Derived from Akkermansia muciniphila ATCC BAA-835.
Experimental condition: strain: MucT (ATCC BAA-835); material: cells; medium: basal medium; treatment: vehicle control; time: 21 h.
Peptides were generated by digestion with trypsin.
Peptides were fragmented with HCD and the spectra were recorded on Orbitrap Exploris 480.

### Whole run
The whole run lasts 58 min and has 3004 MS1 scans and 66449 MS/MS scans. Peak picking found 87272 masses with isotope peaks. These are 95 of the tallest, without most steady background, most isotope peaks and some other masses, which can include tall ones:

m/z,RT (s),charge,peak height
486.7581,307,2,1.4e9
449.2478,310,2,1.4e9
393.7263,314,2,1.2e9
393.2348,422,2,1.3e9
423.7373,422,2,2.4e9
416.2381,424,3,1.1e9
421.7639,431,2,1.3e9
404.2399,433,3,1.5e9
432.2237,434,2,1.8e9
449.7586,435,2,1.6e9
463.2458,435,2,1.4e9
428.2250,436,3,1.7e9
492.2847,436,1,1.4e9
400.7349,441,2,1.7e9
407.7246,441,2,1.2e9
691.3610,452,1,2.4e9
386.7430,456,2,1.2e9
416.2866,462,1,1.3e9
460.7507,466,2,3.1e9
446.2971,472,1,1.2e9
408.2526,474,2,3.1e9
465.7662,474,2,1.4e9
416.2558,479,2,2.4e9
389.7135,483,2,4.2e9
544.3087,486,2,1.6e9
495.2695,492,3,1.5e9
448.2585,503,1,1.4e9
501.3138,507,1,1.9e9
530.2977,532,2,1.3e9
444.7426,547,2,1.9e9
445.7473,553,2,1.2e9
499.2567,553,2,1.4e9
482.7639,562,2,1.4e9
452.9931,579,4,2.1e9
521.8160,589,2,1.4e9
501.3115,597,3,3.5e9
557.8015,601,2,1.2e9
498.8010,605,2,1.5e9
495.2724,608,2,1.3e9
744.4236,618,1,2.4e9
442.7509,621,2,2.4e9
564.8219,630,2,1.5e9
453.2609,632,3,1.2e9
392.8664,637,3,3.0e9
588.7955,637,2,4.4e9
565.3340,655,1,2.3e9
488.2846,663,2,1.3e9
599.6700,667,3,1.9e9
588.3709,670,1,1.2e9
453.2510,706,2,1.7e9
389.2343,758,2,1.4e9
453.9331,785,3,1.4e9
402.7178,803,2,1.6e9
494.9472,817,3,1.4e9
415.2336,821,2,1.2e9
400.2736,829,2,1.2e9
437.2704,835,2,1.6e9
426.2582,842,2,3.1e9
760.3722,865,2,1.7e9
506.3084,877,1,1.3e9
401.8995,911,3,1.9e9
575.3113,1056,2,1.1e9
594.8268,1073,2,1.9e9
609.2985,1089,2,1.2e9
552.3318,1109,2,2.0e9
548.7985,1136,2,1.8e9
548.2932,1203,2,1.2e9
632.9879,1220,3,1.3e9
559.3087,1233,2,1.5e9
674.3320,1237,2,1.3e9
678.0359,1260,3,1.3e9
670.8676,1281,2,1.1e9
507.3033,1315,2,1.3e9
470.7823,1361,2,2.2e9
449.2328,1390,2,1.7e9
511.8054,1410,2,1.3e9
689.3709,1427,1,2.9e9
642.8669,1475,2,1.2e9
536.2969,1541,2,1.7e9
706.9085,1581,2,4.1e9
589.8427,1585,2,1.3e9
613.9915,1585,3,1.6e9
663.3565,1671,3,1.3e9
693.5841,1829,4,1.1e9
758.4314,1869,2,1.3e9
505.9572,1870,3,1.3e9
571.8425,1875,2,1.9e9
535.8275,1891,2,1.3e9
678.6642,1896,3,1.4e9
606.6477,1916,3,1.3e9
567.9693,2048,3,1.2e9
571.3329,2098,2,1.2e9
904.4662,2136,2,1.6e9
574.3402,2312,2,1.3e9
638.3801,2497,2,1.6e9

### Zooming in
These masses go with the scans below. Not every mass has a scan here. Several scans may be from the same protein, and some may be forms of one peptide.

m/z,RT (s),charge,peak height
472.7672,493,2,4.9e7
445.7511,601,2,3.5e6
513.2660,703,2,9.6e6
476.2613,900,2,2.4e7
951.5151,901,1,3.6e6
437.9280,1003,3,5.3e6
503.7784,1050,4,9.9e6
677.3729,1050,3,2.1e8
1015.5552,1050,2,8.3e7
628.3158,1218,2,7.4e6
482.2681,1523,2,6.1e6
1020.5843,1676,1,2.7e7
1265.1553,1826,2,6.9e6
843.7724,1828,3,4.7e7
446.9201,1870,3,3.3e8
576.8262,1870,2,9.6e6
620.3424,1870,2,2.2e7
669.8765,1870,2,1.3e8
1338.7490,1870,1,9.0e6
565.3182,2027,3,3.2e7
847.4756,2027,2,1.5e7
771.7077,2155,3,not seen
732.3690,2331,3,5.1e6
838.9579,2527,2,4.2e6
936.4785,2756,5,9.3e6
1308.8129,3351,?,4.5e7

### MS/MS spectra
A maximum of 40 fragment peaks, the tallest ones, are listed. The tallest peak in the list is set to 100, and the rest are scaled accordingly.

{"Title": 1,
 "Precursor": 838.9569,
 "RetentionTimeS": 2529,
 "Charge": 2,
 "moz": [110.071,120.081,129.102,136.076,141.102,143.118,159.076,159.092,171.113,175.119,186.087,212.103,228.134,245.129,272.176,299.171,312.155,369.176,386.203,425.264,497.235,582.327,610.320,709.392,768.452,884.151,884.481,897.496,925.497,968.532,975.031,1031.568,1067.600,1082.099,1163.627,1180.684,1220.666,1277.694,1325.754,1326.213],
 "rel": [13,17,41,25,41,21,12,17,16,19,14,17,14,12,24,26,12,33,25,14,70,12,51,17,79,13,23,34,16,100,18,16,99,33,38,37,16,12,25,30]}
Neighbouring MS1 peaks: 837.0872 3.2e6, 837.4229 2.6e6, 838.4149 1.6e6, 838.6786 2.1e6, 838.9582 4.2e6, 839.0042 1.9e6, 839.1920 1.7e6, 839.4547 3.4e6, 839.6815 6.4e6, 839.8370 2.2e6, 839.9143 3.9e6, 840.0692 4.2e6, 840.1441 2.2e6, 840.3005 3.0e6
Sequences that fit:
- [-17.0265]-QSIGQIVAEPFVIHR: 99%
Protein: Oligopeptide/dipeptide ABC transporter, ATPase subunit (Amuc_1851, B2UN54)
Labelled peaks: 968.532 = y8; 1067.600 = y9; 768.452 = y6; 497.235 = b5; 610.320 = b6; 1180.684 = y10; 897.496 = y7; 369.176 = b4; 299.171 = IGQ internal; 386.203 = SIGQ internal; 143.118 = IG-CO internal; 175.119 = y1; 120.081 = Imm-F; 709.392 = b7; 171.113 = IG internal; 425.264 = y3; 186.087 = GQ internal; 110.071 = Imm-H; 582.327 = y10-NH3++; 245.129 = PF internal; 312.155 = b3

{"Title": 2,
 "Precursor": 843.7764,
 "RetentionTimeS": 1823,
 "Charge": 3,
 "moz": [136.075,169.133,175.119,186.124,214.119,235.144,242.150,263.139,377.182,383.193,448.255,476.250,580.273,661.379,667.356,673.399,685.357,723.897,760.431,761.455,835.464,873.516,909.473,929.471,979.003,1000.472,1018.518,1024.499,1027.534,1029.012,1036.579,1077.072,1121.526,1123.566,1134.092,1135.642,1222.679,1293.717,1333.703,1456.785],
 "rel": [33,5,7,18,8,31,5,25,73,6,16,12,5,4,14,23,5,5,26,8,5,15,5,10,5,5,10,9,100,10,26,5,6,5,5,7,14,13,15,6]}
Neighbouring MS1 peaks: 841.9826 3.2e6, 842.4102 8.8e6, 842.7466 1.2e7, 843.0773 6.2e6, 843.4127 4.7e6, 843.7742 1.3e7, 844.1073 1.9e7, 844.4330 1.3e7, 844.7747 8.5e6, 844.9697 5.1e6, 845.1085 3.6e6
Sequences that fit:
- YVNVPVGENTYASVYLSPSSVKR: 90%
Protein: Uncharacterized protein (Amuc_1102, B2UR43)
Labelled peaks: 1027.534 = y19++; 377.182 = b3; 136.075 = Imm-Y; 235.144 = a2; 1036.579 = y9; 760.431 = y7; 263.139 = b2; 673.399 = y6; 186.124 = VN-CO internal; 448.255 = a4; 873.516 = y8; 1222.679 = y11; 1293.717 = y12; 476.250 = b4; 929.471 = y17++; 1018.518 = y19-H2O++; 214.119 = VN internal; 175.119 = y1; 1135.642 = y10; 383.193 = PVGE internal; 1456.785 = y13; 1077.072 = y20++; 1134.092 = y21++; 979.003 = y18++

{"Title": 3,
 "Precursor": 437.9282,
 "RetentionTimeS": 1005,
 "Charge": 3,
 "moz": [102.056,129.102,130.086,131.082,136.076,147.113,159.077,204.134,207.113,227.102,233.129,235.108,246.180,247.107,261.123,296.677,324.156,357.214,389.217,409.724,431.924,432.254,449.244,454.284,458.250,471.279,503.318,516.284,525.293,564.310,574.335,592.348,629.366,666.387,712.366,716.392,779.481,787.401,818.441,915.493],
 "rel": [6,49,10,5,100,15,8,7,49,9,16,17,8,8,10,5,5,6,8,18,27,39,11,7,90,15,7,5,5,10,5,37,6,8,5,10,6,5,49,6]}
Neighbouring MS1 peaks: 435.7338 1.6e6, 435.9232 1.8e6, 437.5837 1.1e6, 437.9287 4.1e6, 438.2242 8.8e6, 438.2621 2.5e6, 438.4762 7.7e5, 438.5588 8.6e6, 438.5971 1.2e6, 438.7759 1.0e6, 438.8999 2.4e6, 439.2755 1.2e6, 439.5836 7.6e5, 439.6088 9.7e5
Sequences that fit:
- QYLKLYKEVK: 99%
Protein: Uncharacterized protein (Amuc_1102, B2UR43)
Labelled peaks: 136.076 = Imm-Y; 129.102 = y1-H2O; 432.254 = p-NH3+++; 592.348 = y9++; 431.924 = p-H2O+++; 147.113 = y1; 130.086 = y1-NH3; 666.387 = y5; 246.180 = y2; 454.284 = y7++; 503.318 = y4; 102.056 = Imm-E; 779.481 = y6; 357.214 = y3-H2O; 629.366 = b5-NH3; 516.284 = b4-NH3; 574.335 = b9-H2O++; 525.293 = b8-NH3++

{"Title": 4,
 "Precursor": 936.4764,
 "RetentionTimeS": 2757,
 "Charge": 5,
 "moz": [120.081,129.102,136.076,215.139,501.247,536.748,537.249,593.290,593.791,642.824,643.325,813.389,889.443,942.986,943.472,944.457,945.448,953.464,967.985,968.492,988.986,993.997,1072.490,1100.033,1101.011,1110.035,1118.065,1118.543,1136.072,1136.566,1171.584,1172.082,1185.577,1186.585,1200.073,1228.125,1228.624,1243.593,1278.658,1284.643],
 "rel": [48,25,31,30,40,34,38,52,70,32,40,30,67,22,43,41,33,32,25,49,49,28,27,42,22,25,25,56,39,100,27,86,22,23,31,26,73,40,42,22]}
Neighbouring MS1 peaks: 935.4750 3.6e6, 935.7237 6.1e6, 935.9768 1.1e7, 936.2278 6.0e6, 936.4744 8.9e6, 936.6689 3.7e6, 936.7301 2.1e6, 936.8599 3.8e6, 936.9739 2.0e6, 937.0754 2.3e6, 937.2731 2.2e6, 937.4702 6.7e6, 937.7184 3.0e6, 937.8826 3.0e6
Sequences that fit: unknown
Some peaks fit a peptide that may have been co-isolated: THYVPSQMQLVIAGDITPEQGKAWVEKYFGSMK [z=4] - 501.247 = b4; 813.389 = b7; 1072.490 = b9; 1185.577 = b10; 1284.643 = b11

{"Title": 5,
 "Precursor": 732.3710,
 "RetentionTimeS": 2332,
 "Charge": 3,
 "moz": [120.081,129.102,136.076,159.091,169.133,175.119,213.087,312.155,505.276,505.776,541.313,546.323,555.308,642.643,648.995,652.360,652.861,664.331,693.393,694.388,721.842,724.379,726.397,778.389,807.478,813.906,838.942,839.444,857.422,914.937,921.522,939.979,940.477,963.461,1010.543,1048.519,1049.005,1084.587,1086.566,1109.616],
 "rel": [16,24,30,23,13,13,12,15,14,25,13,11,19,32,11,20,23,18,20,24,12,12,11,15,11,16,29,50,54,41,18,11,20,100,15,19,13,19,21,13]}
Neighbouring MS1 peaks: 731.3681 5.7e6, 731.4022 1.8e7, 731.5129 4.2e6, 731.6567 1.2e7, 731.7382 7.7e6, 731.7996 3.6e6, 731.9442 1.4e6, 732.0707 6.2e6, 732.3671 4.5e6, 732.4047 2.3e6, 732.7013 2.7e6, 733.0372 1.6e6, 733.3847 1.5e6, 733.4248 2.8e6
Sequences that fit:
- VGLPDSAIDRFPFEFSGGQR: 90%
Protein: Oligopeptide/dipeptide ABC transporter, ATPase subunit (Amuc_1851, B2UN54)
Labelled peaks: 963.461 = y17++; 857.422 = y15++; 914.937 = y16++; 642.643 = y17+++; 129.102 = a2; 1048.519 = y19++; 664.331 = y11++; 120.081 = Imm-F; 813.906 = y14++; 778.389 = y13++; 175.119 = y1; 721.842 = y12++

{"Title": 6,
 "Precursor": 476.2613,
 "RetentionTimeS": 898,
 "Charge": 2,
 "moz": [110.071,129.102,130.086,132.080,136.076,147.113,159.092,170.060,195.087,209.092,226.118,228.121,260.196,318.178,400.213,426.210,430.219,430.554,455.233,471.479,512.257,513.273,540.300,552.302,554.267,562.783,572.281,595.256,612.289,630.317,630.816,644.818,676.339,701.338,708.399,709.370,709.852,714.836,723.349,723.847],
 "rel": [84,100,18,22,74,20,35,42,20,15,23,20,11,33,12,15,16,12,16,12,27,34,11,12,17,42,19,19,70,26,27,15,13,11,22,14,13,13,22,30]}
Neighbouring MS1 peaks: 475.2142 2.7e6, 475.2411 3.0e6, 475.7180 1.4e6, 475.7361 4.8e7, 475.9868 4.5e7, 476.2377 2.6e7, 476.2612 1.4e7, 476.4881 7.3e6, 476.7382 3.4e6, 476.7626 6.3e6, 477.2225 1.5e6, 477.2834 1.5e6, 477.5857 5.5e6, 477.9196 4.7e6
Sequences that fit:
- DKGVYEKL: 90%
Protein: Regulatory protein, FmdB family (Amuc_0556, B2UP24)
Labelled peaks: 136.076 = Imm-Y; 226.118 = b2-H2O; 708.399 = y6; 400.213 = b4; 552.302 = y4; 260.196 = y2
Probably mixed in: WGRPDLRENYTGHGNK [z=4] - 147.113 = y1; 318.178 = y3; 455.233 = y4; 512.257 = y5; 612.289 = b5

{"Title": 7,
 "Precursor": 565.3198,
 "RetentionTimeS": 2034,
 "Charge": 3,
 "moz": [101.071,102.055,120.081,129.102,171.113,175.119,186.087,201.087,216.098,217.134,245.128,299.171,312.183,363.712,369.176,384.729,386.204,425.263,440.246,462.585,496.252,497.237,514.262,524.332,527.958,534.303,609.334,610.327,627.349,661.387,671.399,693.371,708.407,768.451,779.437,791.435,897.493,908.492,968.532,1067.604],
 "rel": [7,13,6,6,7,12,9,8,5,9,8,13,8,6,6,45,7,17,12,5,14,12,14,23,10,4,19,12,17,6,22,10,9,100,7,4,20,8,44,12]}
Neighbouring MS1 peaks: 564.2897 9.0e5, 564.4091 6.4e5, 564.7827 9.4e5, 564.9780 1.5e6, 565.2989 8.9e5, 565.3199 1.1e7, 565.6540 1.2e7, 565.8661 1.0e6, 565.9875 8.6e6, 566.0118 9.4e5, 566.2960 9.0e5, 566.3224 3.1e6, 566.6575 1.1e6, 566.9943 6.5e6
Against scan 1, the neutral mass is about 17.04 Da heavier. The peaks in common include that scan's y1, y3, y6, y7, y8 and y9. Shifted by that mass: scan 1's b5 to 514.262, b6 to 627.349.
Sequences that fit:
- QSIGQIVAEPFVIHR: 99%
Protein: Oligopeptide/dipeptide ABC transporter, ATPase subunit (Amuc_1851, B2UN54)
Labelled peaks: 768.451 = y6; 384.729 = y6++; 968.532 = y8; 524.332 = y4; 671.399 = y5; 897.493 = y7; 609.334 = b6-H2O; 627.349 = b6; 425.263 = y3; 496.252 = b5-H2O; 514.262 = b5; 299.171 = IGQ internal; 102.055 = Imm-E; 1067.604 = y9; 497.237 = b5-NH3; 440.246 = y7-H2O++; 175.119 = y1; 217.134 = PF-CO internal; 186.087 = GQ internal; 708.407 = b7-H2O; 201.087 = AE internal; 908.492 = b9-H2O; 245.128 = PF internal; 171.113 = IG internal; 779.437 = b8-H2O; 101.071 = a1; 386.204 = b4; 120.081 = Imm-F; 369.176 = b4-NH3; 216.098 = b2; 534.303 = y9++

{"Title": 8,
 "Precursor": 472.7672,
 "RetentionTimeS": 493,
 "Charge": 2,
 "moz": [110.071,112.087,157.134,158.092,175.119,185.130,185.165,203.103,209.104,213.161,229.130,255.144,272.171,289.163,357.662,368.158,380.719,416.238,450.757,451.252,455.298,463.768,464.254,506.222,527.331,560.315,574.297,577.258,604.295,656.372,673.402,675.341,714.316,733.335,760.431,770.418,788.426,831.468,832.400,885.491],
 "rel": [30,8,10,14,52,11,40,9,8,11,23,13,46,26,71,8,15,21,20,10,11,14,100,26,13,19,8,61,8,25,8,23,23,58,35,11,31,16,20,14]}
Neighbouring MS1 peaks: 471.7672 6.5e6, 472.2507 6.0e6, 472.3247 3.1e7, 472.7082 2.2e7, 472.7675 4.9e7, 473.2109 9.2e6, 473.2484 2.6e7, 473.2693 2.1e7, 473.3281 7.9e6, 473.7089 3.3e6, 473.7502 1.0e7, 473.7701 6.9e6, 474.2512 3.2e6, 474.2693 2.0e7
Sequences that fit:
- RITGVEGGR: 99%
Protein: Uncharacterized protein (Amuc_1102, B2UR43)
Labelled peaks: 464.254 = p-NH3++; 175.119 = y1; 788.426 = y8; 289.163 = y3; 656.372 = b6; 675.341 = y7; 158.092 = y1-NH3; 527.331 = b5; 770.418 = b8; 574.297 = y6; 112.087 = Imm-R-NH3
Probably mixed in: LASIQKER [z=2] - 185.130 = b2; 560.315 = y4; 673.402 = y5; 760.431 = y6; 831.468 = y7

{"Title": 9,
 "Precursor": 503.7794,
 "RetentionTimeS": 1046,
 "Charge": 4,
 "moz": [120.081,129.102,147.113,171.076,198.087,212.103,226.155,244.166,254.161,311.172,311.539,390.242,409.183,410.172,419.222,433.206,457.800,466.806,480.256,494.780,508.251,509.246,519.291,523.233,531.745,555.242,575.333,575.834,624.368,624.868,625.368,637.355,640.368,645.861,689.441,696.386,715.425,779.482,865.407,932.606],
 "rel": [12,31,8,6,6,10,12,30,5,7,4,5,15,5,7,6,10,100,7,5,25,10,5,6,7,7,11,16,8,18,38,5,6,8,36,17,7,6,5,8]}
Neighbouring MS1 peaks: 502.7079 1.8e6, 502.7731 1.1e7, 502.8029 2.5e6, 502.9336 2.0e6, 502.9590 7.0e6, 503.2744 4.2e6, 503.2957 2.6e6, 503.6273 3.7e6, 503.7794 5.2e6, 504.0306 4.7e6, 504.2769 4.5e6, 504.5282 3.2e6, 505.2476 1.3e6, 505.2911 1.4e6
Sequences that fit:
- QS[-18.0106]PNVLTQDDPRPLPKPK: 30%
Protein: Uncharacterized protein (Amuc_1102, B2UR43), if the peptide is right
Labelled peaks: 466.806 = y8++; 689.441 = PRPLPK internal; 129.102 = y1-H2O; 244.166 = y2; 508.251 = b5; 696.386 = y12++; 409.183 = b4; 226.155 = y2-H2O; 212.103 = PN internal; 645.861 = y11++; 932.606 = y8; 147.113 = y1; 480.256 = a5; 311.172 = PNV internal; 198.087 = b2; 254.161 = PR internal; 311.539 = y8+++

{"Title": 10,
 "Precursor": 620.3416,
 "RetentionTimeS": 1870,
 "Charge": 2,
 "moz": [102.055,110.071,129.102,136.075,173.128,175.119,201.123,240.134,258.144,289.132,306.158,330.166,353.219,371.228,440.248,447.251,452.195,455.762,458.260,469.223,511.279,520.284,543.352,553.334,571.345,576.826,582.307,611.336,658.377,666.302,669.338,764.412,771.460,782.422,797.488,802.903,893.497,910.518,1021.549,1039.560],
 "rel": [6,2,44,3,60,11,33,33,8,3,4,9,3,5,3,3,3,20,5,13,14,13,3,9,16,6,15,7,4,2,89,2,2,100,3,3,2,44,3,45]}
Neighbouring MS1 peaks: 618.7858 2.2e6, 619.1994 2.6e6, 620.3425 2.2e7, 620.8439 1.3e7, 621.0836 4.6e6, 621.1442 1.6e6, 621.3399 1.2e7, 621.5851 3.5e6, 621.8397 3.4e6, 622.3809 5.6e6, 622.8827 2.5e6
Sequences that fit:
- SLEKLSLYMR: 99%
Protein: Uncharacterized protein (Amuc_1102, B2UR43)
Labelled peaks: 782.422 = y6; 669.338 = y5; 173.128 = a2; 1039.560 = y8; 910.518 = y7; 240.134 = EK-H2O internal; 201.123 = b2; 455.762 = y7++; 571.345 = b5; 582.307 = y4; 511.279 = y8-H2O++; 520.284 = y8++; 469.223 = y3; 175.119 = y1; 330.166 = b3; 553.334 = b5-H2O; 258.144 = EK internal; 611.336 = p-H2O++; 576.826 = y9++; 102.055 = Imm-E; 371.228 = LEK internal; 458.260 = b4; 306.158 = y2; 658.377 = b6; 447.251 = y7-NH3++; 1021.549 = y8-H2O; 353.219 = LEK-H2O internal; 136.075 = Imm-Y; 289.132 = y2-NH3; 543.352 = a5; 440.248 = b4-H2O; 452.195 = y3-NH3; 893.497 = y7-NH3; 764.412 = y6-H2O; 771.460 = b7

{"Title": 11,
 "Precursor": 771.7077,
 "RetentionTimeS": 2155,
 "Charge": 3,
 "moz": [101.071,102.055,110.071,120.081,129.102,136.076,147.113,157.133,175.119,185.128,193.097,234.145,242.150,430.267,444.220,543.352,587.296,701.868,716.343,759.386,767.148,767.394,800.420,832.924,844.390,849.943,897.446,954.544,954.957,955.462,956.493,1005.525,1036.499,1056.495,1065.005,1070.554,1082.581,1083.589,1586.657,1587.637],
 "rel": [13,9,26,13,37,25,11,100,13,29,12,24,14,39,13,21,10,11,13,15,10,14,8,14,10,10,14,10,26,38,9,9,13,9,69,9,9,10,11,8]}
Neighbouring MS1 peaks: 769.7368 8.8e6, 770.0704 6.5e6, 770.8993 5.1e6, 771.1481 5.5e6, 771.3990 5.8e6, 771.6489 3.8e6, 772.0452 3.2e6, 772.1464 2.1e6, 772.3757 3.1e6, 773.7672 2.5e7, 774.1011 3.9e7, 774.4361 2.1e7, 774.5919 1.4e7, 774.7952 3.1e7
Sequences that fit:
- AIGYDEFDATRLGDMDLPVSK: 99%
Protein: Phage major capsid protein (Amuc_1497, B2UL46)
Labelled peaks: 157.133 = a2; 1065.005 = y19++; 430.267 = y4; 955.462 = y17++ isotope; 129.102 = y1-H2O; 185.128 = b2; 954.957 = y17++; 136.076 = Imm-Y; 234.145 = y2; 543.352 = y5; 759.386 = y14++; 242.150 = b3; 897.446 = y16++; 832.924 = y15++; 444.220 = y8-NH3++; 1036.499 = y18++; 120.081 = Imm-F; 701.868 = y13++; 147.113 = y1; 102.055 = Imm-E; 1056.495 = y19-NH3++

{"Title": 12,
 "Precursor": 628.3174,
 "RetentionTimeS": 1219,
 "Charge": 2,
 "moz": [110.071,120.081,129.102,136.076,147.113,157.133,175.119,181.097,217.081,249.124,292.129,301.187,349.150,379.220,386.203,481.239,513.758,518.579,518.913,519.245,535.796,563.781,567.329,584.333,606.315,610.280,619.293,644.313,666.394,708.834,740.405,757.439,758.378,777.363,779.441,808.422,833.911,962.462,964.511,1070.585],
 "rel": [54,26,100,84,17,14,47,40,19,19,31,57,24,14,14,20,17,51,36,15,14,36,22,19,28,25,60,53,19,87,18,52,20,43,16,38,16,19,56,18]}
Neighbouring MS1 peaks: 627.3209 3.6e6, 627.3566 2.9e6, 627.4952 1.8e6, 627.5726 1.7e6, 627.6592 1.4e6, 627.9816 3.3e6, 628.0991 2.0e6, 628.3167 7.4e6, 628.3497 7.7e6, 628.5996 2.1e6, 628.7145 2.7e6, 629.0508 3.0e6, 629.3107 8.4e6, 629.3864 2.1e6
Sequences that fit:
- YQGVVVEYNGK: 99%
Protein: Uncharacterized protein (Amuc_1102, B2UR43)
Labelled peaks: 129.102 = y1-H2O; 136.076 = Imm-Y; 964.511 = y9; 808.422 = y7; 292.129 = b2; 610.280 = y5; 349.150 = b3; 758.378 = b7-NH3; 481.239 = y4; 147.113 = y1

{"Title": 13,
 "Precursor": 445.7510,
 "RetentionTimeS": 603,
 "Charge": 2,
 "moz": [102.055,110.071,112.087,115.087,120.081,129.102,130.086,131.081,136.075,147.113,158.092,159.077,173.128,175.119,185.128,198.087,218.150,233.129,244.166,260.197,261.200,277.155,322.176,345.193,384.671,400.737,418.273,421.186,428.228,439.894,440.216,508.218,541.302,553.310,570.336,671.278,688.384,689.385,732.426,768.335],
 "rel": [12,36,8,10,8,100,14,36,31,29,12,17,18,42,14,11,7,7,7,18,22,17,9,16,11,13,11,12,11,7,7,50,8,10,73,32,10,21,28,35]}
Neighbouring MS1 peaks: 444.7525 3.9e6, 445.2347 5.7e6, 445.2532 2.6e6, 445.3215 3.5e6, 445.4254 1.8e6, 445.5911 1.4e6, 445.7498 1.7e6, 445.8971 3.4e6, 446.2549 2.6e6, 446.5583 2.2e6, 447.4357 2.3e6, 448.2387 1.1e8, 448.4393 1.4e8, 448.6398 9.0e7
Sequences that fit:
- SASNLTVAK: 99%
Protein: Phage major capsid protein (Amuc_1497, B2UL46)
Labelled peaks: 129.102 = y1-H2O; 131.081 = a2; 147.113 = y1; 732.426 = y7; 159.077 = b2; 130.086 = y1-NH3; 218.150 = y2

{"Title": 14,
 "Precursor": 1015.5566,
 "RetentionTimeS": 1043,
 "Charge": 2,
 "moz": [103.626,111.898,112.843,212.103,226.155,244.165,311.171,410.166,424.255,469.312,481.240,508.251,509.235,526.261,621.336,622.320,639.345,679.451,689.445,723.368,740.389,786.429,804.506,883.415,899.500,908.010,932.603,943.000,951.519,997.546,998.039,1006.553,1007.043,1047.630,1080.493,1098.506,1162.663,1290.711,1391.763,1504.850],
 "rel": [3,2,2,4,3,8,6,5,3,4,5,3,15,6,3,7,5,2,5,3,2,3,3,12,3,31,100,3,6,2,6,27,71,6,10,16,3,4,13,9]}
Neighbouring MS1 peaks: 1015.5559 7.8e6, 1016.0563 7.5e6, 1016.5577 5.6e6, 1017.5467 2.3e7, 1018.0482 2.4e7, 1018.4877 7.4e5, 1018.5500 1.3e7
Sequences that fit:
- QSPNVLTQDDPRPLPKPK: 99%
Protein: Uncharacterized protein (Amuc_1102, B2UR43)
Labelled peaks: 932.603 = y8; 1007.043 = p-NH3++; 908.010 = y16++; 1006.553 = p-H2O++; 1098.506 = b10; 509.235 = b5-NH3; 1391.763 = y12; 1080.493 = b10-H2O; 1504.850 = y13; 244.165 = y2; 622.320 = b6-NH3; 311.171 = PNV internal; 1047.630 = y9; 951.519 = y17++; 526.261 = b5; 689.445 = PRPLPK internal; 639.345 = b6; 410.166 = b4-NH3; 1290.711 = y11; 212.103 = PN internal; 469.312 = y4; 1162.663 = y10; 508.251 = b5-H2O; 899.500 = y16-NH3++; 226.155 = y2-H2O; 621.336 = b6-H2O; 723.368 = b7-NH3; 424.255 = PNVL internal; 679.451 = y6; 740.389 = b7

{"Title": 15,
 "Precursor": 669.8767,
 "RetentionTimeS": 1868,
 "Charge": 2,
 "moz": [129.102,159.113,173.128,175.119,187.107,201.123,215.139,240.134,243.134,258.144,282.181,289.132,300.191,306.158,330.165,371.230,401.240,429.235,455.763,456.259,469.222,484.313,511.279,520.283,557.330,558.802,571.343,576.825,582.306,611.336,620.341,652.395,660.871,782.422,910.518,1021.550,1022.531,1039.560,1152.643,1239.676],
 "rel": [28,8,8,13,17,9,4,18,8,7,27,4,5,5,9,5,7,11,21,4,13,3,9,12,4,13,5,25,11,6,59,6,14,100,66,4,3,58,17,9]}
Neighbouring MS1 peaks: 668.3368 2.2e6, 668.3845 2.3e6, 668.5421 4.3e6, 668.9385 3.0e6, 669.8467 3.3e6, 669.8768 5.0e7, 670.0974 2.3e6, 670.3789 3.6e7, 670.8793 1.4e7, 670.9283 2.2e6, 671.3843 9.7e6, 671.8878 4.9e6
Compared with scan 10, the neutral mass is about 99.07 Da heavier. The two peak together, so the shorter may have broken off the longer in the ion source. Recurring here: that scan's y3, y4, y6, y7, y7++, y8, y8++ and y9++. Moved by the same mass: that scan's b2 to 300.191 (b3 here), b3 to 429.235 (b4 here), b4 to 557.330 (b5 here).
Sequences that fit:
- VSLEKLSLYMR: 99%
Protein: Uncharacterized protein (Amuc_1102, B2UR43)
Labelled peaks: 782.422 = y6; 910.518 = y7; 620.341 = y10++; 1039.560 = y8; 282.181 = b3-H2O; 576.825 = y9++; 455.763 = y7++; 240.134 = EK-H2O internal; 187.107 = b2; 1152.643 = y9; 660.871 = p-H2O++; 469.222 = y3; 175.119 = y1; 520.283 = y8++; 582.306 = y4; 429.235 = b4; 1239.676 = y10; 330.165 = SLE internal; 201.123 = SL internal; 511.279 = y8-H2O++; 173.128 = SL-CO internal; 243.134 = LE internal; 159.113 = a2; 401.240 = a4; 258.144 = EK internal; 611.336 = y10-H2O++; 300.191 = b3; 371.230 = LEK internal; 306.158 = y2; 557.330 = b5; 289.132 = y2-NH3; 215.139 = LE-CO internal; 1021.550 = y8-H2O; 484.313 = LEKL internal; 1022.531 = y8-NH3

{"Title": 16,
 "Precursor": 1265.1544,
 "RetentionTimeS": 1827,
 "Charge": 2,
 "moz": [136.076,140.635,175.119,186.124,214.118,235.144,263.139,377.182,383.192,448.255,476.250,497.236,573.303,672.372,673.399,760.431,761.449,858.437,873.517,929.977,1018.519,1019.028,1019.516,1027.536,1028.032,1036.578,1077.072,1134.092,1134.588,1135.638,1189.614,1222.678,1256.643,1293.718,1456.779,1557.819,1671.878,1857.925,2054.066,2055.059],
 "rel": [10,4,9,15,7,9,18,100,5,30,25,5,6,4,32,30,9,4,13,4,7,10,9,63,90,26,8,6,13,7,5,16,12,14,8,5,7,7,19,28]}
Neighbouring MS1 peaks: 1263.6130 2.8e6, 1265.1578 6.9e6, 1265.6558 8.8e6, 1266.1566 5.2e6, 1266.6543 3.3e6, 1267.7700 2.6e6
Same neutral mass as scan 2, in a different charge state and at about the same time. Shared peaks include scan 2's y9, y10, y11, y12, y13, y19++, y20++ and y21++.
Sequences that fit:
- YVNVPVGENTYASVYLSPSSVKR: 99%
Protein: Uncharacterized protein (Amuc_1102, B2UR43)
Labelled peaks: 377.182 = b3; 1028.032 = y19++ isotope; 1027.536 = y19++; 673.399 = y6; 760.431 = y7; 448.255 = a4; 2055.059 = y19 isotope; 1036.578 = y9; 476.250 = b4; 2054.066 = y19; 263.139 = b2; 1222.678 = y11; 186.124 = VN-CO internal; 1293.718 = y12; 1134.588 = y21++ isotope; 873.517 = y8; 1256.643 = p-NH3++; 136.076 = Imm-Y; 1019.028 = y19-H2O++ isotope; 175.119 = y1; 235.144 = a2; 1077.072 = y20++; 1456.779 = y13; 1857.925 = y17; 1135.638 = y10; 214.118 = VN internal; 1018.519 = y19-H2O++; 1671.878 = y15; 1134.092 = y21++; 573.303 = b5; 383.192 = PVGE internal; 1557.819 = y14; 497.236 = PVGEN internal; 858.437 = b8; 672.372 = b6

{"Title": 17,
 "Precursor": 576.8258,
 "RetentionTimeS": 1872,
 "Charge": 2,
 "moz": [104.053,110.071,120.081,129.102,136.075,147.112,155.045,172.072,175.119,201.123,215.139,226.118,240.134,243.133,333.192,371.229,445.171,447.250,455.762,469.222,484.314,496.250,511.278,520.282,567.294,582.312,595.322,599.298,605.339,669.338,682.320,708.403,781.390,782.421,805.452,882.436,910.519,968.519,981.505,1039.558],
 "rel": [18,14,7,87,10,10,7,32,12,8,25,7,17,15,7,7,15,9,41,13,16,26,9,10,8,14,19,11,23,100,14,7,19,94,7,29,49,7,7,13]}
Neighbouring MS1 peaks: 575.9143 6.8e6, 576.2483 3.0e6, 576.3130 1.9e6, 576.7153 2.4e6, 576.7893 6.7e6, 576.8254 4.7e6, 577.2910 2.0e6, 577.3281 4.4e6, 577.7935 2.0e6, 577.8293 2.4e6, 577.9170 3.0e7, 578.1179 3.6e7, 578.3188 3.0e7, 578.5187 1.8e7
Compared with scan 10, this peptide measures about 87.03 Da lighter. The two peak together, so the shorter may have broken off the longer in the ion source. The peaks in common include that scan's y3, y4, y5, y6, y7, y7++, y8 and y8++. Shifted by that mass: that scan's b3 to 243.133 (b2 here), b4 to 371.229 (b3 here), b5 to 484.314 (b4 here).
Sequences that fit:
- LEKLSLYMR: 99%
Protein: Uncharacterized protein (Amuc_1102, B2UR43)
Labelled peaks: 669.338 = y5; 782.421 = y6; 910.519 = y7; 455.762 = y7++; 215.139 = a2; 104.053 = Imm-M; 484.314 = b4; 243.133 = b2; 582.312 = y4; 469.222 = y3; 1039.558 = y8; 175.119 = y1; 520.282 = y8++; 136.075 = Imm-Y; 511.278 = y8-H2O++; 447.250 = y7-NH3++; 201.123 = LS internal; 371.229 = b3

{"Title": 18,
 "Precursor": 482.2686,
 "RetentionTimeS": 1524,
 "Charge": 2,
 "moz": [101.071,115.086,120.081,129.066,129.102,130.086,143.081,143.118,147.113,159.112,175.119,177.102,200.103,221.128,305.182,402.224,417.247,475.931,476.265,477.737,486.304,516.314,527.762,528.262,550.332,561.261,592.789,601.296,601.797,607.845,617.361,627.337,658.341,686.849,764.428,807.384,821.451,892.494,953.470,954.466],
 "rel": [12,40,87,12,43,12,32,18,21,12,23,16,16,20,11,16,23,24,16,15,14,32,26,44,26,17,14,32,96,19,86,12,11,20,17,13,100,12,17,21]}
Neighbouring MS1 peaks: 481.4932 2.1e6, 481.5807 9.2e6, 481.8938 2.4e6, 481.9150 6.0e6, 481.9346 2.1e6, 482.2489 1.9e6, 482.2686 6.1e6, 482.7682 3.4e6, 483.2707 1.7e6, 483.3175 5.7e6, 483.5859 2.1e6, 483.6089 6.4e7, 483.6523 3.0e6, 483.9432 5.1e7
Sequences that fit:
- AAGFTVLER: 99%
Protein: Regulatory protein, FmdB family (Amuc_0556, B2UP24)
Labelled peaks: 821.451 = y7; 120.081 = Imm-F; 617.361 = y5; 115.086 = a2; 516.314 = y4; 143.081 = b2; 175.119 = y1; 417.247 = y3; 764.428 = y6; 200.103 = b3; 402.224 = y7-H2O++; 129.066 = AG internal; 892.494 = y8; 101.071 = AG-CO internal

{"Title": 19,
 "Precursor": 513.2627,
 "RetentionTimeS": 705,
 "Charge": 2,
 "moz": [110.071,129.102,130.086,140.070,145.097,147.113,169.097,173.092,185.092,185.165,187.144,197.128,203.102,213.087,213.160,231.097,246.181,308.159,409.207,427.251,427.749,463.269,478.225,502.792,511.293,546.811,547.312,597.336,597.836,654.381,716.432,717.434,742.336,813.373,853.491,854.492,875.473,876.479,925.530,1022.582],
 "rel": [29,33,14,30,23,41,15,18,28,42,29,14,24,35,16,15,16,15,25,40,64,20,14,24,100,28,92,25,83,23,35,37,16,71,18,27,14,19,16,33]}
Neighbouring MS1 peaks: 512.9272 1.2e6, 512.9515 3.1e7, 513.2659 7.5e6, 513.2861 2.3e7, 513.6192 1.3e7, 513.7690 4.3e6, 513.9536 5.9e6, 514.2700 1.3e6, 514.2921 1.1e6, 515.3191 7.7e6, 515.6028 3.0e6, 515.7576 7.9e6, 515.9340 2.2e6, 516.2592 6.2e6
Sequences that fit:
- IVATYSSER: 90%
Protein: Uncharacterized protein (Amuc_1102, B2UR43)
Labelled peaks: 813.373 = y7; 185.165 = a2; 213.160 = b2; 742.336 = y6; 478.225 = y4

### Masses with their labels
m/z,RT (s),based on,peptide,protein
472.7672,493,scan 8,RITGVEGGR,Uncharacterized protein (B2UR43)
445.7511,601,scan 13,SASNLTVAK,Phage major capsid protein (B2UL46)
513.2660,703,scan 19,IVATYSSER,Uncharacterized protein (B2UR43)
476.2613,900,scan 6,DKGVYEKL,"Regulatory protein, FmdB family (B2UP24)"
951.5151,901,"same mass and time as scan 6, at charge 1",DKGVYEKL,"Regulatory protein, FmdB family (B2UP24)"
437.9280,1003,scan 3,QYLKLYKEVK,Uncharacterized protein (B2UR43)
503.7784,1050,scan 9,QS[-18.0106]PNVLTQDDPRPLPKPK (only a guess),"Uncharacterized protein (B2UR43), if the peptide is right"
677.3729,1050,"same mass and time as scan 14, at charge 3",QSPNVLTQDDPRPLPKPK,Uncharacterized protein (B2UR43)
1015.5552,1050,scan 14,QSPNVLTQDDPRPLPKPK,Uncharacterized protein (B2UR43)
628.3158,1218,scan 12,YQGVVVEYNGK,Uncharacterized protein (B2UR43)
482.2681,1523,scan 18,AAGFTVLER,"Regulatory protein, FmdB family (B2UP24)"
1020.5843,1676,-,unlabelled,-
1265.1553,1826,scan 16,YVNVPVGENTYASVYLSPSSVKR,Uncharacterized protein (B2UR43)
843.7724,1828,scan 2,YVNVPVGENTYASVYLSPSSVKR,Uncharacterized protein (B2UR43)
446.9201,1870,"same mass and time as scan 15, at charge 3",VSLEKLSLYMR,Uncharacterized protein (B2UR43)
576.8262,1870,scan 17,LEKLSLYMR,Uncharacterized protein (B2UR43)
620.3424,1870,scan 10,SLEKLSLYMR,Uncharacterized protein (B2UR43)
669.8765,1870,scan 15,VSLEKLSLYMR,Uncharacterized protein (B2UR43)
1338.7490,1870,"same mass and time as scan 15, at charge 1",VSLEKLSLYMR,Uncharacterized protein (B2UR43)
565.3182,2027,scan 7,QSIGQIVAEPFVIHR,"Oligopeptide/dipeptide ABC transporter, ATPase subunit (B2UN54)"
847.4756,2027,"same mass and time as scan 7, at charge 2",QSIGQIVAEPFVIHR,"Oligopeptide/dipeptide ABC transporter, ATPase subunit (B2UN54)"
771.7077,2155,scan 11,AIGYDEFDATRLGDMDLPVSK,Phage major capsid protein (B2UL46)
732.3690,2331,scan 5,VGLPDSAIDRFPFEFSGGQR,"Oligopeptide/dipeptide ABC transporter, ATPase subunit (B2UN54)"
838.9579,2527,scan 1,[-17.0265]-QSIGQIVAEPFVIHR,"Oligopeptide/dipeptide ABC transporter, ATPase subunit (B2UN54)"
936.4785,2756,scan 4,unlabelled,-
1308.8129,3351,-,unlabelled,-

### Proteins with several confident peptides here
- Scans 1, 5 and 7: 2 peptides of Oligopeptide/dipeptide ABC transporter, ATPase subunit (Amuc_1851, B2UN54). These scans cover residues 110-124 and 142-161 of its 335 residues.
- Scans 2, 3, 8, 10, 12, 14, 15, 16, 17 and 19: 9 peptides of Uncharacterized protein (Amuc_1102, B2UR43). These scans cover residues 35-63, 104-144 and 150-169 of its 238 residues. Scan 9 may belong here too.
- Scans 6 and 18: 2 peptides of Regulatory protein, FmdB family (Amuc_0556, B2UP24). These scans cover residues 69-77 and 79-86 of its 86 residues.
- Scans 11 and 13: 2 peptides of Phage major capsid protein (Amuc_1497, B2UL46). These scans cover residues 126-146 and 200-208 of its 349 residues.